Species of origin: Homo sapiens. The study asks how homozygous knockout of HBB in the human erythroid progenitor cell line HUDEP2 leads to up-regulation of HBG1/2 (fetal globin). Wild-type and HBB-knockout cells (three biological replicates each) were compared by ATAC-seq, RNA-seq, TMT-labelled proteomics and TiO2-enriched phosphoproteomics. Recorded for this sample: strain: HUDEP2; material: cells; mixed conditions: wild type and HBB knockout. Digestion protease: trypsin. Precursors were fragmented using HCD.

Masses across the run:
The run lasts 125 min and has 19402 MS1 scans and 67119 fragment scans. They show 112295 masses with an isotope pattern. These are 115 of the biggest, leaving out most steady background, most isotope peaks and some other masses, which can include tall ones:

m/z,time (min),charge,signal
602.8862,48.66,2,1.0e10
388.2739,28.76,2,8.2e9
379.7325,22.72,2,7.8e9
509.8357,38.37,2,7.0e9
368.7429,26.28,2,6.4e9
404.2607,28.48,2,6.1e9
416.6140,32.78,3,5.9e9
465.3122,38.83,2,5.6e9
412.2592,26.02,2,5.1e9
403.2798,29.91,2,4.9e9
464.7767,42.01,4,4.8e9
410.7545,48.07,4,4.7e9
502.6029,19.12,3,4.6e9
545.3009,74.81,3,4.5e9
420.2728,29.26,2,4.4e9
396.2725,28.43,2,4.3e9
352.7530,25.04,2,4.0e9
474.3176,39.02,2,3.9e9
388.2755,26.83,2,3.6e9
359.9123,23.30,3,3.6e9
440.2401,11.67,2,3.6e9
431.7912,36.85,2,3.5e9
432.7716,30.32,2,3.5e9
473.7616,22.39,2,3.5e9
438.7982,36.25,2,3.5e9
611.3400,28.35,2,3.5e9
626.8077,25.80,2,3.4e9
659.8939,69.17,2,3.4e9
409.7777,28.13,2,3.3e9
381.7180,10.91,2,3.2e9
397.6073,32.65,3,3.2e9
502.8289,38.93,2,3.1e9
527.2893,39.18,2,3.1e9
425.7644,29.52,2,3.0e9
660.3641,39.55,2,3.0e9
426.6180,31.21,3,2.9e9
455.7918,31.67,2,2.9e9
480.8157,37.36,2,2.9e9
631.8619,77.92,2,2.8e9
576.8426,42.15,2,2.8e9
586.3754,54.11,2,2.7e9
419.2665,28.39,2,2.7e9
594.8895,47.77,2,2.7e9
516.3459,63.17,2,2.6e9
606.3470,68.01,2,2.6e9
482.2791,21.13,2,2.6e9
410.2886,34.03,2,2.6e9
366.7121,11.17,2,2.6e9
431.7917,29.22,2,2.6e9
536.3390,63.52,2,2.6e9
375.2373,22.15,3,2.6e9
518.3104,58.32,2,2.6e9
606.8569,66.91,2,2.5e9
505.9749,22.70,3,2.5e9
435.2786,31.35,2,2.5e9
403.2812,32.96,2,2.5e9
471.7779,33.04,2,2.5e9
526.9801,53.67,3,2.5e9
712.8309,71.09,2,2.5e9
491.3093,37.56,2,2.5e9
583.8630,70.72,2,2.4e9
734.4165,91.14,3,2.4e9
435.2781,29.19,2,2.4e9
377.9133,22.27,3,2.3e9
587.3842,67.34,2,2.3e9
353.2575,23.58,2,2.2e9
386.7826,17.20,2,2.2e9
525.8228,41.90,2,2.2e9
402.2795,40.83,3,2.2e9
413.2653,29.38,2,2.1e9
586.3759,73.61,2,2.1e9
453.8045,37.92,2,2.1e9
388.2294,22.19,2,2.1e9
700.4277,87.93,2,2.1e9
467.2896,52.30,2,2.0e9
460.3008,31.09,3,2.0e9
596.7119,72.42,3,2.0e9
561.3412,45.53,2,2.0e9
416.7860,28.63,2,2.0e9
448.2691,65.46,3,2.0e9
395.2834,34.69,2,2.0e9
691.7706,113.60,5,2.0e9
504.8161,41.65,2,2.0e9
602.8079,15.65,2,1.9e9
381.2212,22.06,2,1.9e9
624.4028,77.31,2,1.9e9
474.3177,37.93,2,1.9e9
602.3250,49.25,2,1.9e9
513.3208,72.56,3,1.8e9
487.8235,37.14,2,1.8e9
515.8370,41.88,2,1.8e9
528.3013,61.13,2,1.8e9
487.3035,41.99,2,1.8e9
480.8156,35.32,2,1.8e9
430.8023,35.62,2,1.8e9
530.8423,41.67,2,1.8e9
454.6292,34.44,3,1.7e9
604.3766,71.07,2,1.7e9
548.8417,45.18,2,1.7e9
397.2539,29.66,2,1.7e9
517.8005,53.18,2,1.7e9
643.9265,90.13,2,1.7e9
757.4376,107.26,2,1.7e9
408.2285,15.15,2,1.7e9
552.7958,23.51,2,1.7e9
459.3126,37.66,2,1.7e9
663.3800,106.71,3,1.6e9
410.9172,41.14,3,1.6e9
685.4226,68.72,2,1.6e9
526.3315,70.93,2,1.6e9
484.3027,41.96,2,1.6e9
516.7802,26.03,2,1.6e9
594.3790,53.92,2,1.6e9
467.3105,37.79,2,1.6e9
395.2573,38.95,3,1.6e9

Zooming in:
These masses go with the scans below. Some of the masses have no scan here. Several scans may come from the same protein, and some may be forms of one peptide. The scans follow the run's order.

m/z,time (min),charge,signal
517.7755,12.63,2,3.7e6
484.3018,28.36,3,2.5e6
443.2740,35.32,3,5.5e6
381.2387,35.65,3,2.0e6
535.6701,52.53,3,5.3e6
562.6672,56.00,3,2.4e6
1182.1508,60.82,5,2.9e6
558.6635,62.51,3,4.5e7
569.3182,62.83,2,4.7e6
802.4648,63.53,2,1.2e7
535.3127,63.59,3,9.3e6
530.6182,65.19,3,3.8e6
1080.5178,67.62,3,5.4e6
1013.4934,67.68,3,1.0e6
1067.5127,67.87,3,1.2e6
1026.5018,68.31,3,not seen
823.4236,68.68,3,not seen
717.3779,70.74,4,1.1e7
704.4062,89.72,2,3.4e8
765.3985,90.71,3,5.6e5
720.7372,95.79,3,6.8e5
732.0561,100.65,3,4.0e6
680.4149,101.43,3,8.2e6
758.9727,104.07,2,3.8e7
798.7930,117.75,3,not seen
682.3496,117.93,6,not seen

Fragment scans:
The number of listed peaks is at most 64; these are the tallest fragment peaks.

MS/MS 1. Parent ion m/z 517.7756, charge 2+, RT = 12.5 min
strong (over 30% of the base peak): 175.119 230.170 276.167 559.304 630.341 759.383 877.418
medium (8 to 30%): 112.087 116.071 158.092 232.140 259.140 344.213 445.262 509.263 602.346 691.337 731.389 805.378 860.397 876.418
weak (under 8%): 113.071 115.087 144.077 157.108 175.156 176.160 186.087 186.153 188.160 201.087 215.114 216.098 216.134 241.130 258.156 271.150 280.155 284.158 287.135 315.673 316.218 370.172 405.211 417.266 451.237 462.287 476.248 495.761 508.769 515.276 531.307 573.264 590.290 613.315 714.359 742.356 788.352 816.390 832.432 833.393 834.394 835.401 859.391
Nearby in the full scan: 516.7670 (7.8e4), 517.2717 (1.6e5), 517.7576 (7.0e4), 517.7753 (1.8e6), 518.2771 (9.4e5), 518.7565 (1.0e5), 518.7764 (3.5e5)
Proposed peptides:
1) [TMT6plex]-NTNAETR, 99%
Source protein: RING-type E3 ubiquitin-protein ligase PPIL2 (PPIL2, Q13356)
Marked peaks: 175.119: y(1), 276.167: y(2), 405.211: y(3), 476.248: y(4), 590.290: y(5), 691.337: y(6), 344.213: b(1), 445.262: b(2), 559.304: b(3), 630.341: b(4), 759.383: b(5), 157.108: y(1)-18, 158.092: y(1)-17, 258.156: y(2)-18, 259.140: y(2)-17, 573.264: y(5)-17, 287.135: y(5)-17^2+, 613.315: b(4)-17, 742.356: b(5)-17, 316.218: a(1), 417.266: a(2), 531.307: a(3), 602.346: a(4), 731.389: a(5), 508.769: precursor-18^2+, 509.263: precursor-17^2+, 186.087: int. NA, 201.087: int. AE, 216.098: int. TN, 112.087: R-17 immonium, 230.170: cleaved tag

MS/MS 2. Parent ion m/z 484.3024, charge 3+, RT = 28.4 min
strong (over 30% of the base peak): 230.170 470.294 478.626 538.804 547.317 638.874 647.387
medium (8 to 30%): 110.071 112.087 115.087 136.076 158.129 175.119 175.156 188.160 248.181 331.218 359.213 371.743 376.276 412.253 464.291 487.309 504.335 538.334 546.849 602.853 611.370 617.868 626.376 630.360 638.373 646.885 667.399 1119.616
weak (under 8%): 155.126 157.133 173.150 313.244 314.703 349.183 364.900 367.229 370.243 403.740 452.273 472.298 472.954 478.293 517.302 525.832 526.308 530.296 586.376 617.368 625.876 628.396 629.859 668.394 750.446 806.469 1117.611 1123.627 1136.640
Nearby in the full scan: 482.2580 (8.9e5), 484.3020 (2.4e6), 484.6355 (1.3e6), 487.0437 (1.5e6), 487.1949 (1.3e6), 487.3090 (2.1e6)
Proposed peptides:
1) [TMT6plex]-EIRRYQK[TMT6plex], 99%
Source protein: Histone H3.1 (H3C1, P68431) (or a close relative)
Marked peaks: 376.276: y(1), 504.335: y(2), 667.399: y(3), 412.253: y(4)^2+, 546.849: y(6)^2+, 364.900: y(6)^3+, 359.213: b(1), 472.298: b(2), 628.396: b(3), 314.703: b(3)^2+, 487.309: y(2)-17, 806.469: y(4)-17, 403.740: y(4)-17^2+, 538.334: y(6)-17^2+, 611.370: b(3)-17, 331.218: a(1), 478.293: precursor-18^3+, 478.626: precursor-17^3+, 112.087: R-17 immonium, 136.076: Y immonium, 230.170: cleaved tag

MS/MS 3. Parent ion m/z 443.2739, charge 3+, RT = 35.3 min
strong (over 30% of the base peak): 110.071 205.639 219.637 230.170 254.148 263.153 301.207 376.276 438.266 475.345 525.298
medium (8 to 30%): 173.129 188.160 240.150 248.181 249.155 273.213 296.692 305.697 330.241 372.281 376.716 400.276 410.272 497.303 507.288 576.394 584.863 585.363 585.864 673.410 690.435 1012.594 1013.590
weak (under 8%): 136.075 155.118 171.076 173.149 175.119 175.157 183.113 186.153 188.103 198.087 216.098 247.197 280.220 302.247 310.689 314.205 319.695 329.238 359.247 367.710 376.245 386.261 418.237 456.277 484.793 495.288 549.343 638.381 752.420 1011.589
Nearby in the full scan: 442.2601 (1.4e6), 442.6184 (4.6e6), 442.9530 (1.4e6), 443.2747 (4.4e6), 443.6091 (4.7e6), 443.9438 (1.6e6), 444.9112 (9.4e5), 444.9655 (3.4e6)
Proposed peptides:
1) [TMT6plex]-AHSLNTVK[TMT6plex], 99%
Source protein: A-kinase anchor protein 10, mitochondrial (AKAP10, O43572)
Marked peaks: 376.276: y(1), 475.345: y(2), 576.394: y(3), 690.435: y(4), 301.207: b(1), 438.266: b(2), 219.637: b(2)^2+, 525.298: b(3), 263.153: b(3)^2+, 638.381: b(4), 319.695: b(4)^2+, 752.420: b(5), 376.716: b(5)^2+, 359.247: y(1)-17, 673.410: y(4)-17, 507.288: b(3)-18, 254.148: b(3)-18^2+, 310.689: b(4)-18^2+, 367.710: b(5)-18^2+, 418.237: b(6)-18^2+, 273.213: a(1), 410.272: a(2), 497.303: a(3), 188.103: int. NT-28, 198.087: int. NT-18, 216.098: int. NT, 110.071: H immonium, 230.170: cleaved tag

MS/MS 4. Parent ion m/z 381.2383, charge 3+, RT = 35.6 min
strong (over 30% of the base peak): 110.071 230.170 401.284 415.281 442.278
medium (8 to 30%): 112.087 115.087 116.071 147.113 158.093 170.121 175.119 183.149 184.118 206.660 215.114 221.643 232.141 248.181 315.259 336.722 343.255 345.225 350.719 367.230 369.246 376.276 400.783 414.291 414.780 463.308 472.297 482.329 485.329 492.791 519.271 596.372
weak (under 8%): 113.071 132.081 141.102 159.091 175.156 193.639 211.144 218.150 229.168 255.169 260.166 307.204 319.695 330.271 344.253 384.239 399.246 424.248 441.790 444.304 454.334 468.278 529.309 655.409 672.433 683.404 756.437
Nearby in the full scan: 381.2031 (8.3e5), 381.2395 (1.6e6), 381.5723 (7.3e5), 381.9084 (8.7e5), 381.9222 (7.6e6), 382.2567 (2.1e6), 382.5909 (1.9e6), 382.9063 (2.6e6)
Proposed peptides:
1) [TMT6plex]-RLNSPIGR, 99%
Source protein: DNA-directed RNA polymerase II subunit RPB2 (POLR2B, P30876)
Marked peaks: 175.119: y(1), 232.141: y(2), 345.225: y(3), 442.278: y(4), 221.643: y(4)^2+, 529.309: y(5), 756.437: y(7), 193.639: b(1)^2+, 307.204: b(3)^2+, 350.719: b(4)^2+, 399.246: b(5)^2+, 158.093: y(1)-17, 215.114: y(2)-17, 482.329: b(2)-17, 596.372: b(3)-17, 683.404: b(4)-17, 112.087: R-17 immonium, 230.170: cleaved tag

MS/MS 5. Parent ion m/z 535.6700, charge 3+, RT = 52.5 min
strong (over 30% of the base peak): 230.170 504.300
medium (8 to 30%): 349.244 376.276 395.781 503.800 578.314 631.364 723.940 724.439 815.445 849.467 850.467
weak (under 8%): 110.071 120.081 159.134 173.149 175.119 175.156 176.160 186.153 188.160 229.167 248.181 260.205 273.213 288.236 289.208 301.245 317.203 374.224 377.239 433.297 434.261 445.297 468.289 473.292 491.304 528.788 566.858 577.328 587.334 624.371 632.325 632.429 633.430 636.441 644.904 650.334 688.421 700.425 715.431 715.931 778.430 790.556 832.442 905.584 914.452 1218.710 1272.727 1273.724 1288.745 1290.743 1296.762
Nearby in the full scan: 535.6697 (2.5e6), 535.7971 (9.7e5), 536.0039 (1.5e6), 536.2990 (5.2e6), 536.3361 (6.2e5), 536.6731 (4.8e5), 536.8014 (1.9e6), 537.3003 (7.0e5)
Proposed peptides:
1) [TMT6plex]-SGVNLDGK[TMT6plex]K[TMT6plex], 99%
Source protein: Monofunctional C1-tetrahydrofolate synthase, mitochondrial (MTHFD1L, Q6UB35)
Marked peaks: 376.276: y(1), 790.556: y(3), 395.781: y(3)^2+, 905.584: y(4), 566.858: y(6)^2+, 644.904: y(8)^2+, 317.203: b(1), 374.224: b(2), 473.292: b(3), 587.334: b(4), 700.425: b(5), 815.445: b(6), 289.208: a(1), 445.297: a(3), 230.170: cleaved tag

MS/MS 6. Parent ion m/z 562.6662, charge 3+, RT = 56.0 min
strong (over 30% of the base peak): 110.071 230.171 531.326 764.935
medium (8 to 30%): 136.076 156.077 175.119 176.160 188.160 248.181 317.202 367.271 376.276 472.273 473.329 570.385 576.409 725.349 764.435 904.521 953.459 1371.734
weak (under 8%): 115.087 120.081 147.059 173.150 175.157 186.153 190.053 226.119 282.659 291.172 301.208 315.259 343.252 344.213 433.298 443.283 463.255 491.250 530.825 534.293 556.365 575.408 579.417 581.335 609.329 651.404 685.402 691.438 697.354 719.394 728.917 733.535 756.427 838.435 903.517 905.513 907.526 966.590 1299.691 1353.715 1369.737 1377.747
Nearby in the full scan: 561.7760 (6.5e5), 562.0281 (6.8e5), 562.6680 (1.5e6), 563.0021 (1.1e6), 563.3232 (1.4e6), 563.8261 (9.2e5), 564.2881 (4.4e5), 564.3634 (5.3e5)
Proposed peptides:
1) [+229.1629]-SC[+71.0371]AYLDK[+229.1629]K[+229.1629], 90%
Source protein: RING-type E3 ubiquitin-protein ligase PPIL2 (PPIL2, Q13356)
Marked peaks: 376.276: y(1), 733.535: y(2), 367.271: y(2)^2+, 685.402: y(7)^2+, 317.202: b(1), 491.250: b(2), 725.349: b(4), 838.435: b(5), 953.459: b(6), 463.255: a(2), 534.293: a(3), 697.354: a(4), 136.076: Y immonium, 230.171: cleaved tag

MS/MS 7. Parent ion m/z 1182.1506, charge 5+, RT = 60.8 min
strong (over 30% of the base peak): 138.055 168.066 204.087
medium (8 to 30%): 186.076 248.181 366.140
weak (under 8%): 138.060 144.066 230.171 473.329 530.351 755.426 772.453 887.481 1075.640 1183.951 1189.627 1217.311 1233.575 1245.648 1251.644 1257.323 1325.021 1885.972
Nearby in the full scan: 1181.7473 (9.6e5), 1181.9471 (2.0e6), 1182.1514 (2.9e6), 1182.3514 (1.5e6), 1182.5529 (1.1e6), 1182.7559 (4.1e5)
Proposed peptides: unknown

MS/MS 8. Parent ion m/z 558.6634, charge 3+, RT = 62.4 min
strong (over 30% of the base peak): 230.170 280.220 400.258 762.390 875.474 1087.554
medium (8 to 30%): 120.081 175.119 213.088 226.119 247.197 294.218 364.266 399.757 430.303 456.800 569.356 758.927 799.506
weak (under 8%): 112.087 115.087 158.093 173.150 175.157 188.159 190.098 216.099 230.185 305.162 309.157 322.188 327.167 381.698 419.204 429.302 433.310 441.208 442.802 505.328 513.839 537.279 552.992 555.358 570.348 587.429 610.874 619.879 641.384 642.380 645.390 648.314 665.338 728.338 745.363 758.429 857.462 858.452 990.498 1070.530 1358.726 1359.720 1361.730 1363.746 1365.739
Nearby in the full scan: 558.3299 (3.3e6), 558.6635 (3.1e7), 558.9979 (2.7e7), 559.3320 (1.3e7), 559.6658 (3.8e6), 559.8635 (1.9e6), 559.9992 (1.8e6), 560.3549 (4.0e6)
Proposed peptides:
1) [TMT6plex]-K[TMT6plex]PDLPQTNFR, 99%
Source protein: RING-type E3 ubiquitin-protein ligase PPIL2 (PPIL2, Q13356)
Marked peaks: 175.119: y(1), 322.188: y(2), 537.279: y(4), 665.338: y(5), 762.390: y(6), 381.698: y(6)^2+, 875.474: y(7), 990.498: y(8), 1087.554: y(9), 587.429: b(1), 294.218: b(1)^2+, 799.506: b(3), 400.258: b(3)^2+, 456.800: b(4)^2+, 505.328: b(5)^2+, 569.356: b(6)^2+, 619.879: b(7)^2+, 158.093: y(1)-17, 305.162: y(2)-17, 419.204: y(3)-17, 648.314: y(5)-17, 745.363: y(6)-17, 857.462: y(7)-18, 858.452: y(7)-17, 1070.530: y(9)-17, 610.874: b(7)-18^2+, 552.992: precursor-17^3+, 213.088: int. PD, 216.099: int. TN, 226.119: int. PQ, 309.157: int. PQT-18, 327.167: int. PQT, 441.208: int. PQTN, 112.087: R-17 immonium, 120.081: F immonium, 230.170: cleaved tag

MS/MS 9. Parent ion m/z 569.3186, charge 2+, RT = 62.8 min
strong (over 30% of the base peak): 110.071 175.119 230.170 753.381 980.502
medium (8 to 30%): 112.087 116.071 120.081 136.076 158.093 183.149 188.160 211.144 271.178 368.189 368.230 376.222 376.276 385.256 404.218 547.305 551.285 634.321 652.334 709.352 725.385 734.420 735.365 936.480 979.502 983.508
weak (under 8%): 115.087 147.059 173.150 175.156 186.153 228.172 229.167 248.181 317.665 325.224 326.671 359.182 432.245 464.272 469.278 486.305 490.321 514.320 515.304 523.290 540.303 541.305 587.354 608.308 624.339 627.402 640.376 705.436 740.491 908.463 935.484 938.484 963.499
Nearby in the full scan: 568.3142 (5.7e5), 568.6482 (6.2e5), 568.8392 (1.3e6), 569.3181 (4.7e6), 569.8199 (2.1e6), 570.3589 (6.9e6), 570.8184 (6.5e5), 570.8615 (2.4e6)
Proposed peptides:
1) [+229.1629]-C[+71.0371]FTTPLR, 75%
Source protein: A-kinase anchor protein 10, mitochondrial (AKAP10, O43572), if the peptide is right
Marked peaks: 175.119: y(1), 385.256: y(3), 486.305: y(4), 587.354: y(5), 734.420: y(6), 404.218: b(1), 551.285: b(2), 652.334: b(3), 753.381: b(4), 158.093: y(1)-17, 271.178: y(2)-17, 368.230: y(3)-17, 469.278: y(4)-17, 634.321: b(3)-18, 735.365: b(4)-18, 376.222: a(1), 523.290: a(2), 624.339: a(3), 725.385: a(4), 183.149: int. PL-28, 211.144: int. PL, 112.087: R-17 immonium, 120.081: F immonium, 230.170: cleaved tag

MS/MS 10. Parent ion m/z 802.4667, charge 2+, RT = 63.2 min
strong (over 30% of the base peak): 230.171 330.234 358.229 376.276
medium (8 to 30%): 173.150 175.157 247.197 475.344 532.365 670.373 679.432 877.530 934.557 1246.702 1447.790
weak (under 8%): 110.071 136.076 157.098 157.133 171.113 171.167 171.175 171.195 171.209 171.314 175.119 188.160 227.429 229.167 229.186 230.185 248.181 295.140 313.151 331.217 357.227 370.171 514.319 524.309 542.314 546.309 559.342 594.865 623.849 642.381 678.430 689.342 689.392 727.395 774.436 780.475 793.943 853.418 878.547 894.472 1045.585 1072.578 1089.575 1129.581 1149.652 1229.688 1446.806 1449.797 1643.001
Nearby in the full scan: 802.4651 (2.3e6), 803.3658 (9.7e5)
Proposed peptides:
1) [TMT6plex]-QPSQGPTFGVK[TMT6plex], 99%
Source protein: Monofunctional C1-tetrahydrofolate synthase, mitochondrial (MTHFD1L, Q6UB35)
Marked peaks: 376.276: y(1), 475.344: y(2), 532.365: y(3), 679.432: y(4), 780.475: y(5), 877.530: y(6), 934.557: y(7), 1149.652: y(9), 1246.702: y(10), 623.849: y(10)^2+, 358.229: b(1), 542.314: b(3), 670.373: b(4), 727.395: b(5), 1129.581: b(9), 1045.585: y(8)-17, 1229.688: y(10)-17, 524.309: b(3)-18, 330.234: a(1), 514.319: a(3), 642.381: a(4), 793.943: precursor-17^2+, 157.098: int. GV, 295.140: int. PSQ-18, 313.151: int. PSQ, 370.171: int. PSQG, 230.171: cleaved tag

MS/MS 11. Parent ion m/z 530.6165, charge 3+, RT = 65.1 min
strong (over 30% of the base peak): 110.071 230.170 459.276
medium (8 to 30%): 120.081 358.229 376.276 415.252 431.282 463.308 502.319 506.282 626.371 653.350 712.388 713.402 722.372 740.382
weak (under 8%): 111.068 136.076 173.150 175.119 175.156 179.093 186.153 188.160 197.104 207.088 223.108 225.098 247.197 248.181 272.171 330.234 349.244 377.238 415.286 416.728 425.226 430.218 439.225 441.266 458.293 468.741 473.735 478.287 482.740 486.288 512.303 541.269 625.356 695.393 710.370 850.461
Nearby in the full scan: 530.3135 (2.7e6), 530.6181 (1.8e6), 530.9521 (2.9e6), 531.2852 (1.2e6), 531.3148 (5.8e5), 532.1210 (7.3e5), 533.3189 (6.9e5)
Proposed peptides:
1) [TMT6plex]-FEFSHSYSK[TMT6plex], 99%
Source protein: D-glucuronyl C5-epimerase (GLCE, O94923)
Marked peaks: 376.276: y(1), 463.308: y(2), 626.371: y(3), 713.402: y(4), 850.461: y(5), 377.238: b(1), 506.282: b(2), 653.350: b(3), 740.382: b(4), 439.225: b(5)^2+, 482.740: b(6)^2+, 695.393: y(4)-18, 416.728: y(5)-18^2+, 722.372: b(4)-18, 430.218: b(5)-18^2+, 473.735: b(6)-18^2+, 349.244: a(1), 478.287: a(2), 625.356: a(3), 712.388: a(4), 197.104: int. SH-28, 207.088: int. SH-18, 225.098: int. SH, 110.071: H immonium, 120.081: F immonium, 136.076: Y immonium, 230.170: cleaved tag

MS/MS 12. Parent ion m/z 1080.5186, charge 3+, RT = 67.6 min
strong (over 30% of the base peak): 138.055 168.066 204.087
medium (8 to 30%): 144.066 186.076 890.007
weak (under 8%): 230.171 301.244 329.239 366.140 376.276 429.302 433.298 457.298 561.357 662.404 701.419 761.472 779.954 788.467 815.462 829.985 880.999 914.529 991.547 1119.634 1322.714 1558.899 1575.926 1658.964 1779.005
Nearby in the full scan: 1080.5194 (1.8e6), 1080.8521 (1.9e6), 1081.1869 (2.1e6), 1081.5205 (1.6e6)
Proposed peptides:
1) [TMT6plex]-VQPFN[Glycan:HexNAc5Hex4]VTQGK[TMT6plex], 90%
Source protein: Lysosome-associated membrane glycoprotein 2 (LAMP2, P13473)
Marked peaks: 376.276: y(1), 433.298: y(2), 561.357: y(3), 662.404: y(4), 761.472: y(5), 1119.634: y(8), 329.239: b(1), 457.298: b(2), 701.419: b(4), 815.462: b(5), 914.529: b(6), 301.244: a(1), 429.302: a(2), 138.055: HexNAc fragment oxonium, 144.066: HexNAc fragment oxonium, 168.066: HexNAc-2H2O oxonium, 186.076: HexNAc-H2O oxonium, 204.087: HexNAc oxonium, 366.140: HexHexNAc oxonium, 788.467: Y0^2+, 890.007: Y1^2+, 991.547: Y2^2+, 1575.926: Y0, 1779.005: Y1, 230.171: cleaved tag

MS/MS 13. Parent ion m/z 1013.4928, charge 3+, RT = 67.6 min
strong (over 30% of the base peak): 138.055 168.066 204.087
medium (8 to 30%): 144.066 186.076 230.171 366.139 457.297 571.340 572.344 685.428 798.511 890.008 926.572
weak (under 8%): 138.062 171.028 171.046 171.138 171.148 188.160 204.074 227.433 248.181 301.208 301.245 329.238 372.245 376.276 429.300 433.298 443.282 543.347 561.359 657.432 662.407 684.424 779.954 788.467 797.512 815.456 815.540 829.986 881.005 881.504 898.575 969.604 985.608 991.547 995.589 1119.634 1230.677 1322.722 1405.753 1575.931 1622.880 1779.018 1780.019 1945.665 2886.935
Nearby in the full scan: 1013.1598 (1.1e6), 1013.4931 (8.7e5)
Proposed peptides:
1) [TMT6plex]-VQPFN[Glycan:HexNAc4Hex4]VTQGK[TMT6plex] picked at isotope +2, 90%
Source protein: Lysosome-associated membrane glycoprotein 2 (LAMP2, P13473)
Marked peaks: 376.276: y(1), 433.298: y(2), 561.359: y(3), 662.407: y(4), 1119.634: y(8), 329.238: b(1), 457.297: b(2), 815.456: b(5), 543.347: y(3)-18, 1230.677: y(9)-17, 301.245: a(1), 429.300: a(2), 138.055: HexNAc fragment oxonium, 144.066: HexNAc fragment oxonium, 168.066: HexNAc-2H2O oxonium, 186.076: HexNAc-H2O oxonium, 204.087: HexNAc oxonium, 366.139: HexHexNAc oxonium, 788.467: Y0^2+, 890.008: Y1^2+, 991.547: Y2^2+, 1575.931: Y0, 1779.018: Y1, 230.171: cleaved tag, 1780.019: Y1 M+1

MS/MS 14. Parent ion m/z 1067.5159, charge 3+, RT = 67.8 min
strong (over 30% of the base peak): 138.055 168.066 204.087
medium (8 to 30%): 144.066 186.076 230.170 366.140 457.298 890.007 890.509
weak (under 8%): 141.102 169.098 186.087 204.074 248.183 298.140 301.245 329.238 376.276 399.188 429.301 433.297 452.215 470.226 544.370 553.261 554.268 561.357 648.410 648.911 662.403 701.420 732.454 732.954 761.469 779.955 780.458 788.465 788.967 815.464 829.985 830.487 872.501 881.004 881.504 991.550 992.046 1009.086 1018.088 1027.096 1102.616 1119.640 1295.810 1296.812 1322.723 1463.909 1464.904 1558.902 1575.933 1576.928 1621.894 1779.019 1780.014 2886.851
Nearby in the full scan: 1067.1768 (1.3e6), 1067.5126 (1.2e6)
Proposed peptides:
1) [TMT6plex]-VQPFN[Glycan:HexNAc4Hex5]VTQGK[TMT6plex] picked at isotope +2, 90%
Source protein: Lysosome-associated membrane glycoprotein 2 (LAMP2, P13473)
Marked peaks: 376.276: y(1), 433.297: y(2), 561.357: y(3), 662.403: y(4), 761.469: y(5), 1119.640: y(8), 329.238: b(1), 457.298: b(2), 701.420: b(4), 815.464: b(5), 1102.616: y(8)-17, 301.245: a(1), 429.301: a(2), 138.055: HexNAc fragment oxonium, 144.066: HexNAc fragment oxonium, 168.066: HexNAc-2H2O oxonium, 186.076: HexNAc-H2O oxonium, 204.087: HexNAc oxonium, 366.140: HexHexNAc oxonium, 788.465: Y0^2+, 890.007: Y1^2+, 991.550: Y2^2+, 1575.933: Y0, 1779.019: Y1, 186.087: int. QG, 230.170: cleaved tag, 788.967: Y0^2+ M+1, 890.509: Y1^2+ M+1, 992.046: Y2^2+ M+1, 1576.928: Y0 M+1, 1780.014: Y1 M+1

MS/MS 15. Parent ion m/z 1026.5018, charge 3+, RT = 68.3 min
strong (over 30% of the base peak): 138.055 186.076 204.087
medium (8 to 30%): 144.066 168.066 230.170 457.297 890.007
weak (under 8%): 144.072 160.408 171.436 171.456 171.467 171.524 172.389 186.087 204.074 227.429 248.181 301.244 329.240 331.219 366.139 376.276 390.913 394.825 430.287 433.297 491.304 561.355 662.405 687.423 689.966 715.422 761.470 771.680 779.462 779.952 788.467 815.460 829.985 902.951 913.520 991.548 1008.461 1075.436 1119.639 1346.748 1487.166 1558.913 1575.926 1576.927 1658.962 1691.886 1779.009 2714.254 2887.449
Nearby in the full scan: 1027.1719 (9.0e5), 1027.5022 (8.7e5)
Proposed peptides:
1) [TMT6plex]-VQPFN[Glycan:HexNAc5Hex3]VTQGK[TMT6plex], 90%
Source protein: Lysosome-associated membrane glycoprotein 2 (LAMP2, P13473)
Marked peaks: 376.276: y(1), 433.297: y(2), 561.355: y(3), 662.405: y(4), 761.470: y(5), 1119.639: y(8), 329.240: b(1), 457.297: b(2), 815.460: b(5), 301.244: a(1), 138.055: HexNAc fragment oxonium, 144.066: HexNAc fragment oxonium, 168.066: HexNAc-2H2O oxonium, 186.076: HexNAc-H2O oxonium, 204.087: HexNAc oxonium, 366.139: HexHexNAc oxonium, 788.467: Y0^2+, 890.007: Y1^2+, 991.548: Y2^2+, 1575.926: Y0, 1779.009: Y1, 186.087: int. QG, 230.170: cleaved tag, 1576.927: Y0 M+1

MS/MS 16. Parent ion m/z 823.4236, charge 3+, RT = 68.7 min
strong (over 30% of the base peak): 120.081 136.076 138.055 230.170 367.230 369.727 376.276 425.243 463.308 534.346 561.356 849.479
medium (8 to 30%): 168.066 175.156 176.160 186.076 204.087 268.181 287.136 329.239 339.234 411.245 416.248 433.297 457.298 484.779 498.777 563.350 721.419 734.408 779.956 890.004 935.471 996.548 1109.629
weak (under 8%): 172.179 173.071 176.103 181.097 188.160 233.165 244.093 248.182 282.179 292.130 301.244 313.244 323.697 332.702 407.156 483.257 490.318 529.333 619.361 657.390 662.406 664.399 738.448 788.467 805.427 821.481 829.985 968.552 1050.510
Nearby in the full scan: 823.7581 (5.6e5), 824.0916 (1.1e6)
Proposed peptides:
1) [TMT6plex]-VQPFN[Glycan:HexNAc2Hex3]VTQGK[TMT6plex], 90%
Source protein: Lysosome-associated membrane glycoprotein 2 (LAMP2, P13473)
Marked peaks: 376.276: y(1), 433.297: y(2), 561.356: y(3), 662.406: y(4), 329.239: b(1), 457.298: b(2), 301.244: a(1), 138.055: HexNAc fragment oxonium, 168.066: HexNAc-2H2O oxonium, 186.076: HexNAc-H2O oxonium, 204.087: HexNAc oxonium, 788.467: Y0^2+, 890.004: Y1^2+, 287.136: int. TQG, 120.081: F immonium, 230.170: cleaved tag

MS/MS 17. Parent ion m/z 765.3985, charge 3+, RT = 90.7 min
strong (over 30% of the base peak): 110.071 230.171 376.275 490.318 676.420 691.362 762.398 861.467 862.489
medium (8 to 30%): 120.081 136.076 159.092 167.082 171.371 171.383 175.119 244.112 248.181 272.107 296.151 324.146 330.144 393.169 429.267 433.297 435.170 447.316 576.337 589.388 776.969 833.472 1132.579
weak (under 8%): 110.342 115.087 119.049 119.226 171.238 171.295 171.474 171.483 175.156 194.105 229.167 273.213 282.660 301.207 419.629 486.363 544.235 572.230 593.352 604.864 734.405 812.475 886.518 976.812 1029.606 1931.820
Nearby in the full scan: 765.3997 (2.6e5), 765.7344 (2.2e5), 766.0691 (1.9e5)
Proposed peptides:
1) [+229.1629]-AGAFDAVPC[+71.0371]YHWSVGGK[+229.1629], 90%
Source protein: Monofunctional C1-tetrahydrofolate synthase, mitochondrial (MTHFD1L, Q6UB35)
Marked peaks: 376.275: y(1), 433.297: y(2), 490.318: y(3), 589.388: y(4), 676.420: y(5), 862.489: y(6), 301.207: b(1), 429.267: b(3), 576.337: b(4), 691.362: b(5), 762.398: b(6), 861.467: b(7), 273.213: a(1), 734.405: a(6), 833.472: a(7), 244.112: int. PC[+71.0371]-28, 272.107: int. PC[+71.0371], 296.151: int. HW-28, 324.146: int. HW, 435.170: int. PC[+71.0371]Y, 572.230: int. PC[+71.0371]YH, 110.071: H immonium, 120.081: F immonium, 136.076: Y immonium, 159.092: W immonium, 230.171: cleaved tag

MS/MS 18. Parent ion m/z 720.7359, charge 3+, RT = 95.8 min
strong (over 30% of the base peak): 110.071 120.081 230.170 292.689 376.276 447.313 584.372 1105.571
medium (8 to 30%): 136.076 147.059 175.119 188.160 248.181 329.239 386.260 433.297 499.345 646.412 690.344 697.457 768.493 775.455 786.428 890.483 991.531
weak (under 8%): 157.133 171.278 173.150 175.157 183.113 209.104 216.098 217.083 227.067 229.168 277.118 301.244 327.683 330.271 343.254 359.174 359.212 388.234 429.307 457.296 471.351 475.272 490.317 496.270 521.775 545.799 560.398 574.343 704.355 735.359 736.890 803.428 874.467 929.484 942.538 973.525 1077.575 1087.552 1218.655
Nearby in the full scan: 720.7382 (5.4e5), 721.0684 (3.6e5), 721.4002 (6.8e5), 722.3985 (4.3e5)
Proposed peptides:
1) [+229.1629]-VGLFEDTNLC[+71.0371]AIHAK[+229.1629], 90%
Source protein: Histone H3.1 (H3C1, P68431) (or a close relative)
Marked peaks: 376.276: y(1), 447.313: y(2), 584.372: y(3), 292.689: y(3)^2+, 697.457: y(4), 768.493: y(5), 942.538: y(6), 329.239: b(1), 386.260: b(2), 499.345: b(3), 646.412: b(4), 775.455: b(5), 890.483: b(6), 991.531: b(7), 1105.571: b(8), 1218.655: b(9), 973.525: b(7)-18, 301.244: a(1), 471.351: a(3), 1077.575: a(8), 209.104: int. HA, 216.098: int. TN, 217.083: int. DT, 277.118: int. FE, 359.174: int. LC[+71.0371]A, 110.071: H immonium, 120.081: F immonium, 230.170: cleaved tag

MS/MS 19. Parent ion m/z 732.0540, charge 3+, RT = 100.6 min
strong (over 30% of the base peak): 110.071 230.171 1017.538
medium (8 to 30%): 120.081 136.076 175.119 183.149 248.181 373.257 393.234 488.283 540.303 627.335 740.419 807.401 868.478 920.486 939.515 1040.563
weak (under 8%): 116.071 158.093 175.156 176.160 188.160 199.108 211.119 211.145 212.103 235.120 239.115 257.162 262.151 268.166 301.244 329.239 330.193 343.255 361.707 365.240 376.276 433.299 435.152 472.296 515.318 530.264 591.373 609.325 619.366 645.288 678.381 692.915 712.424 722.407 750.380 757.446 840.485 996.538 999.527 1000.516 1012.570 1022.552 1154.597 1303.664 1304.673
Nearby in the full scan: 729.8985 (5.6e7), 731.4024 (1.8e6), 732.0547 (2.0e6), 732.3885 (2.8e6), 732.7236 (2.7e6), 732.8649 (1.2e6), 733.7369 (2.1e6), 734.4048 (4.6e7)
Proposed peptides:
1) [TMT6plex]-YFSLQATHPLGFDDVVR, 99%
Source protein: A-kinase anchor protein 10, mitochondrial (AKAP10, O43572)
Marked peaks: 175.119: y(1), 373.257: y(3), 488.283: y(4), 750.380: y(6), 807.401: y(7), 920.486: y(8), 1017.538: y(9), 1154.597: y(10), 393.234: b(1), 540.303: b(2), 627.335: b(3), 740.419: b(4), 868.478: b(5), 939.515: b(6), 1040.563: b(7), 158.093: y(1)-17, 257.162: y(2)-17, 999.527: y(9)-18, 1000.516: y(9)-17, 609.325: b(3)-18, 722.407: b(4)-18, 1022.552: b(7)-18, 365.240: a(1), 712.424: a(4), 840.485: a(5), 1012.570: a(7), 183.149: int. PL-28, 211.119: int. TH-28, 211.145: int. PL, 235.120: int. HP, 239.115: int. TH, 268.166: int. PLG, 435.152: int. GFDD, 530.264: int. PLGFD, 645.288: int. PLGFDD, 110.071: H immonium, 120.081: F immonium, 136.076: Y immonium, 230.171: cleaved tag

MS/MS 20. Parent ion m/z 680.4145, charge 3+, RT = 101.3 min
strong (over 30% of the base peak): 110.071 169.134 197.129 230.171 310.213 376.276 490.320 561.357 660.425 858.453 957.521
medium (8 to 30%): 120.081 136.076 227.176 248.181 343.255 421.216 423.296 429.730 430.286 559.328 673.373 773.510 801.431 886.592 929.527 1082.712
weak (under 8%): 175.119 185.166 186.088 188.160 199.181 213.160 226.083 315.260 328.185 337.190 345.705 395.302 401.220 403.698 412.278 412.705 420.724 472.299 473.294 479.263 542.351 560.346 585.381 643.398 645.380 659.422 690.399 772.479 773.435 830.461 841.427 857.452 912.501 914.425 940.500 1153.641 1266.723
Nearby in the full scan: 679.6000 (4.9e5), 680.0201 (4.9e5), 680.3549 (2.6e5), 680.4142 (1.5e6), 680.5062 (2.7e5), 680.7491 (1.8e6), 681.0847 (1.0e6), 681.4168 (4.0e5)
Proposed peptides:
1) [TMT6plex]-ISENQGVPVLIVANK[TMT6plex], 99%
Source protein: ADP-ribosylation factor-like protein 4A (ARL4A, P40617)
Marked peaks: 376.276: y(1), 490.320: y(2), 561.357: y(3), 660.425: y(4), 773.510: y(5), 886.592: y(6), 1082.712: y(8), 343.255: b(1), 430.286: b(2), 559.328: b(3), 673.373: b(4), 801.431: b(5), 858.453: b(6), 957.521: b(7), 1153.641: b(9), 1266.723: b(10), 473.294: y(2)-17, 643.398: y(4)-17, 412.278: b(2)-18, 841.427: b(6)-17, 940.500: b(7)-17, 315.260: a(1), 645.380: a(4), 773.435: a(5), 830.461: a(6), 929.527: a(7), 169.134: int. VP-28, 185.166: int. VL-28, 186.088: int. QG, 197.129: int. VP, 199.181: int. LI-28, 213.160: int. VL, 227.176: int. LI, 310.213: int. PVL, 423.296: int. PVLI, 230.171: cleaved tag

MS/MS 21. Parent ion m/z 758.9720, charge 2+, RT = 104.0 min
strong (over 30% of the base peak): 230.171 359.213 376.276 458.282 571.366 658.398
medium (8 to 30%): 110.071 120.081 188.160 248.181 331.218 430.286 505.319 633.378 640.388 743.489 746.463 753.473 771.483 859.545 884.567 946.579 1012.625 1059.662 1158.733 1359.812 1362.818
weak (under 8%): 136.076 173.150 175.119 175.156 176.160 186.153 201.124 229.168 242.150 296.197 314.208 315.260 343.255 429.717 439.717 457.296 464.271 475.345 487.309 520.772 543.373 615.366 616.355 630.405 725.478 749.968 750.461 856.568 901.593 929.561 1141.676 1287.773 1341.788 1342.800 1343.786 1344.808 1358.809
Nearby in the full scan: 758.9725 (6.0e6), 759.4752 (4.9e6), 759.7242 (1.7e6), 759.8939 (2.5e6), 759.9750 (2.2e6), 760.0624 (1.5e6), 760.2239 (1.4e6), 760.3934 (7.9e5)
Proposed peptides:
1) [TMT6plex]-EVLSLLQEK[TMT6plex], 99%
Source protein: Monofunctional C1-tetrahydrofolate synthase, mitochondrial (MTHFD1L, Q6UB35)
Marked peaks: 376.276: y(1), 505.319: y(2), 633.378: y(3), 746.463: y(4), 859.545: y(5), 946.579: y(6), 1059.662: y(7), 1158.733: y(8), 359.213: b(1), 458.282: b(2), 571.366: b(3), 658.398: b(4), 771.483: b(5), 884.567: b(6), 1012.625: b(7), 1141.676: b(8), 487.309: y(2)-18, 615.366: y(3)-18, 616.355: y(3)-17, 929.561: y(6)-17, 640.388: b(4)-18, 753.473: b(5)-18, 331.218: a(1), 430.286: a(2), 543.373: a(3), 630.405: a(4), 743.489: a(5), 856.568: a(6), 749.968: precursor-18^2+, 750.461: precursor-17^2+, 201.124: int. LS, 242.150: int. LQ, 296.197: int. LSL-18, 314.208: int. LSL, 230.171: cleaved tag

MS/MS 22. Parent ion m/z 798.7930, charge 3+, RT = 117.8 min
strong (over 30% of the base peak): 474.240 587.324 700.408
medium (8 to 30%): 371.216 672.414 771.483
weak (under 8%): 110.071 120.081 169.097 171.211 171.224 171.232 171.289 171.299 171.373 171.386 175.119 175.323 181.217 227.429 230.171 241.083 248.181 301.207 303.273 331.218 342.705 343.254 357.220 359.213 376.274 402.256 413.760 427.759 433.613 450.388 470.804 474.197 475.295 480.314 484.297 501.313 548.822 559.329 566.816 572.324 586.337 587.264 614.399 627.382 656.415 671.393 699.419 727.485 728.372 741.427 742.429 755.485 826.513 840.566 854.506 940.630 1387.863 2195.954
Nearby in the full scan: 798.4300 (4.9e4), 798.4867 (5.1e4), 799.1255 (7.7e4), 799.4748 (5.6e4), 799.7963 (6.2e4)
Proposed peptides:
1) [TMT6plex]-IHFGGLIEEDDVILLAAALR, 99%
Source protein: Monofunctional C1-tetrahydrofolate synthase, mitochondrial (MTHFD1L, Q6UB35)
Marked peaks: 175.119: y(1), 501.313: y(5), 614.399: y(6), 727.485: y(7), 840.566: y(8), 343.254: b(1), 480.314: b(2), 627.382: b(3), 342.705: b(4)^2+, 741.427: b(5), 371.216: b(5)^2+, 854.506: b(6), 427.759: b(6)^2+, 484.297: b(7)^2+, 548.822: b(8)^2+, 728.372: b(11)^2+, 475.295: b(7)-18^2+, 826.513: a(6), 110.071: H immonium, 120.081: F immonium, 230.171: cleaved tag

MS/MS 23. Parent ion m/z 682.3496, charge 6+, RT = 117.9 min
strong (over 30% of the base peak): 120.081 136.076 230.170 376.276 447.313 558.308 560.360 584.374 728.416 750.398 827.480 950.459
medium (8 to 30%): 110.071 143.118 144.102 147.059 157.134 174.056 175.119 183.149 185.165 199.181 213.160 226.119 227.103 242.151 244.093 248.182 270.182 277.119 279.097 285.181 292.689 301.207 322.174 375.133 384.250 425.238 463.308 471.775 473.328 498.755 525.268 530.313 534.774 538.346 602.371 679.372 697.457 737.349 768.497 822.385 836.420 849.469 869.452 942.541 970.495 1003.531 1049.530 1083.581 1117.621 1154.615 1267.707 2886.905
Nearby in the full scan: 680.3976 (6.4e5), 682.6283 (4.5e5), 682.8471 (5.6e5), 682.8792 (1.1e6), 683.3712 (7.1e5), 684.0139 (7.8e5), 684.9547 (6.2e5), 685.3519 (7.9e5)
Compared with scan 18, this peptide measures about 1928.87 Da heavier. Shared peaks include scan 18's y(1), y(2), y(3), y(3)^2+, y(4), y(5) and y(6).
Proposed peptides:
1) [+229.1629]-FQSSAVM[+15.9949]ALQEAC[+71.0371]EAYLVGLFEDTNLC[+71.0371]AIHAK[+229.1629], 90%
Source protein: Histone H3.1 (H3C1, P68431)
Marked peaks: 376.276: y(1), 447.313: y(2), 584.374: y(3), 292.689: y(3)^2+, 697.457: y(4), 768.497: y(5), 942.541: y(6), 471.775: y(6)^2+, 970.495: y(23)^3+, 750.398: b(5), 849.469: b(6), 1049.530: b(8)-18, 185.165: int. LV-28, 213.160: int. LV, 242.151: int. LQ, 270.182: int. LVG, 277.119: int. FE, 375.133: int. EAC[+71.0371], 110.071: H immonium, 120.081: F immonium, 136.076: Y immonium, 230.170: cleaved tag

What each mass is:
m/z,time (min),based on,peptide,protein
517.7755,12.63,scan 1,[TMT6plex]-NTNAETR,PPIL2
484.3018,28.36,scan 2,[TMT6plex]-EIRRYQK[TMT6plex],H3C1 (or a close relative)
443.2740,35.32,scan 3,[TMT6plex]-AHSLNTVK[TMT6plex],AKAP10
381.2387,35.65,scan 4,[TMT6plex]-RLNSPIGR,POLR2B
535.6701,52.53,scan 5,[TMT6plex]-SGVNLDGK[TMT6plex]K[TMT6plex],MTHFD1L
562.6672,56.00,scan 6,[+229.1629]-SC[+71.0371]AYLDK[+229.1629]K[+229.1629],PPIL2
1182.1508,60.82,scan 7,unknown,-
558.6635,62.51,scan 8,[TMT6plex]-K[TMT6plex]PDLPQTNFR,PPIL2
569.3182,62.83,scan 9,[+229.1629]-C[+71.0371]FTTPLR (uncertain),"AKAP10, if the peptide is right"
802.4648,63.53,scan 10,[TMT6plex]-QPSQGPTFGVK[TMT6plex],MTHFD1L
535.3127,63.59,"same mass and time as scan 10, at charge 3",[TMT6plex]-QPSQGPTFGVK[TMT6plex],MTHFD1L
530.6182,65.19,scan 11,[TMT6plex]-FEFSHSYSK[TMT6plex],GLCE
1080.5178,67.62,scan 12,[TMT6plex]-VQPFN[Glycan:HexNAc5Hex4]VTQGK[TMT6plex],LAMP2
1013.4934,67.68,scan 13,[TMT6plex]-VQPFN[Glycan:HexNAc4Hex4]VTQGK[TMT6plex] picked at isotope +2,LAMP2
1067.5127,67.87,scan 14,[TMT6plex]-VQPFN[Glycan:HexNAc4Hex5]VTQGK[TMT6plex] picked at isotope +2,LAMP2
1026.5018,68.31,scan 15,[TMT6plex]-VQPFN[Glycan:HexNAc5Hex3]VTQGK[TMT6plex],LAMP2
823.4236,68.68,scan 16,[TMT6plex]-VQPFN[Glycan:HexNAc2Hex3]VTQGK[TMT6plex],LAMP2
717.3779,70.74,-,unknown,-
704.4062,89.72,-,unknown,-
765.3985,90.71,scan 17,[+229.1629]-AGAFDAVPC[+71.0371]YHWSVGGK[+229.1629],MTHFD1L
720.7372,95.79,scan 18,[+229.1629]-VGLFEDTNLC[+71.0371]AIHAK[+229.1629],H3C1 (or a close relative)
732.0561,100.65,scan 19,[TMT6plex]-YFSLQATHPLGFDDVVR,AKAP10
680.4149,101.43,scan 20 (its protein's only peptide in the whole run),[TMT6plex]-ISENQGVPVLIVANK[TMT6plex],ARL4A (rests on one peptide)
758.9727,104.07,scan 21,[TMT6plex]-EVLSLLQEK[TMT6plex],MTHFD1L
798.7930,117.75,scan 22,[TMT6plex]-IHFGGLIEEDDVILLAAALR,MTHFD1L
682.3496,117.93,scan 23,[+229.1629]-FQSSAVM[+15.9949]ALQEAC[+71.0371]EAYLVGLFEDTNLC[+71.0371]AIHAK[+229.1629],H3C1

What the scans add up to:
- Scans 1, 6 and 8: 3 peptides of RING-type E3 ubiquitin-protein ligase PPIL2 (PPIL2, Q13356). These scans cover residues 26-35, 199-205 and 386-393 of its 520 residues.
- Scans 2, 18 and 23: 3 peptides of Histone H3.1 (H3C1, P68431). These scans cover residues 51-57 and 85-116 of its 136 residues. 2 of the peptides could also come from a close relative.
- Scans 3 and 19: 2 peptides of A-kinase anchor protein 10, mitochondrial (AKAP10, O43572). These scans cover residues 171-178 and 442-458 of its 662 residues. Scan 9 may belong here too.
- Scans 5, 10, 17, 21 and 22: 5 peptides of Monofunctional C1-tetrahydrofolate synthase, mitochondrial (MTHFD1L, Q6UB35). These scans cover residues 84-92, 214-222, 307-326, 454-464 and 820-836 of its 978 residues.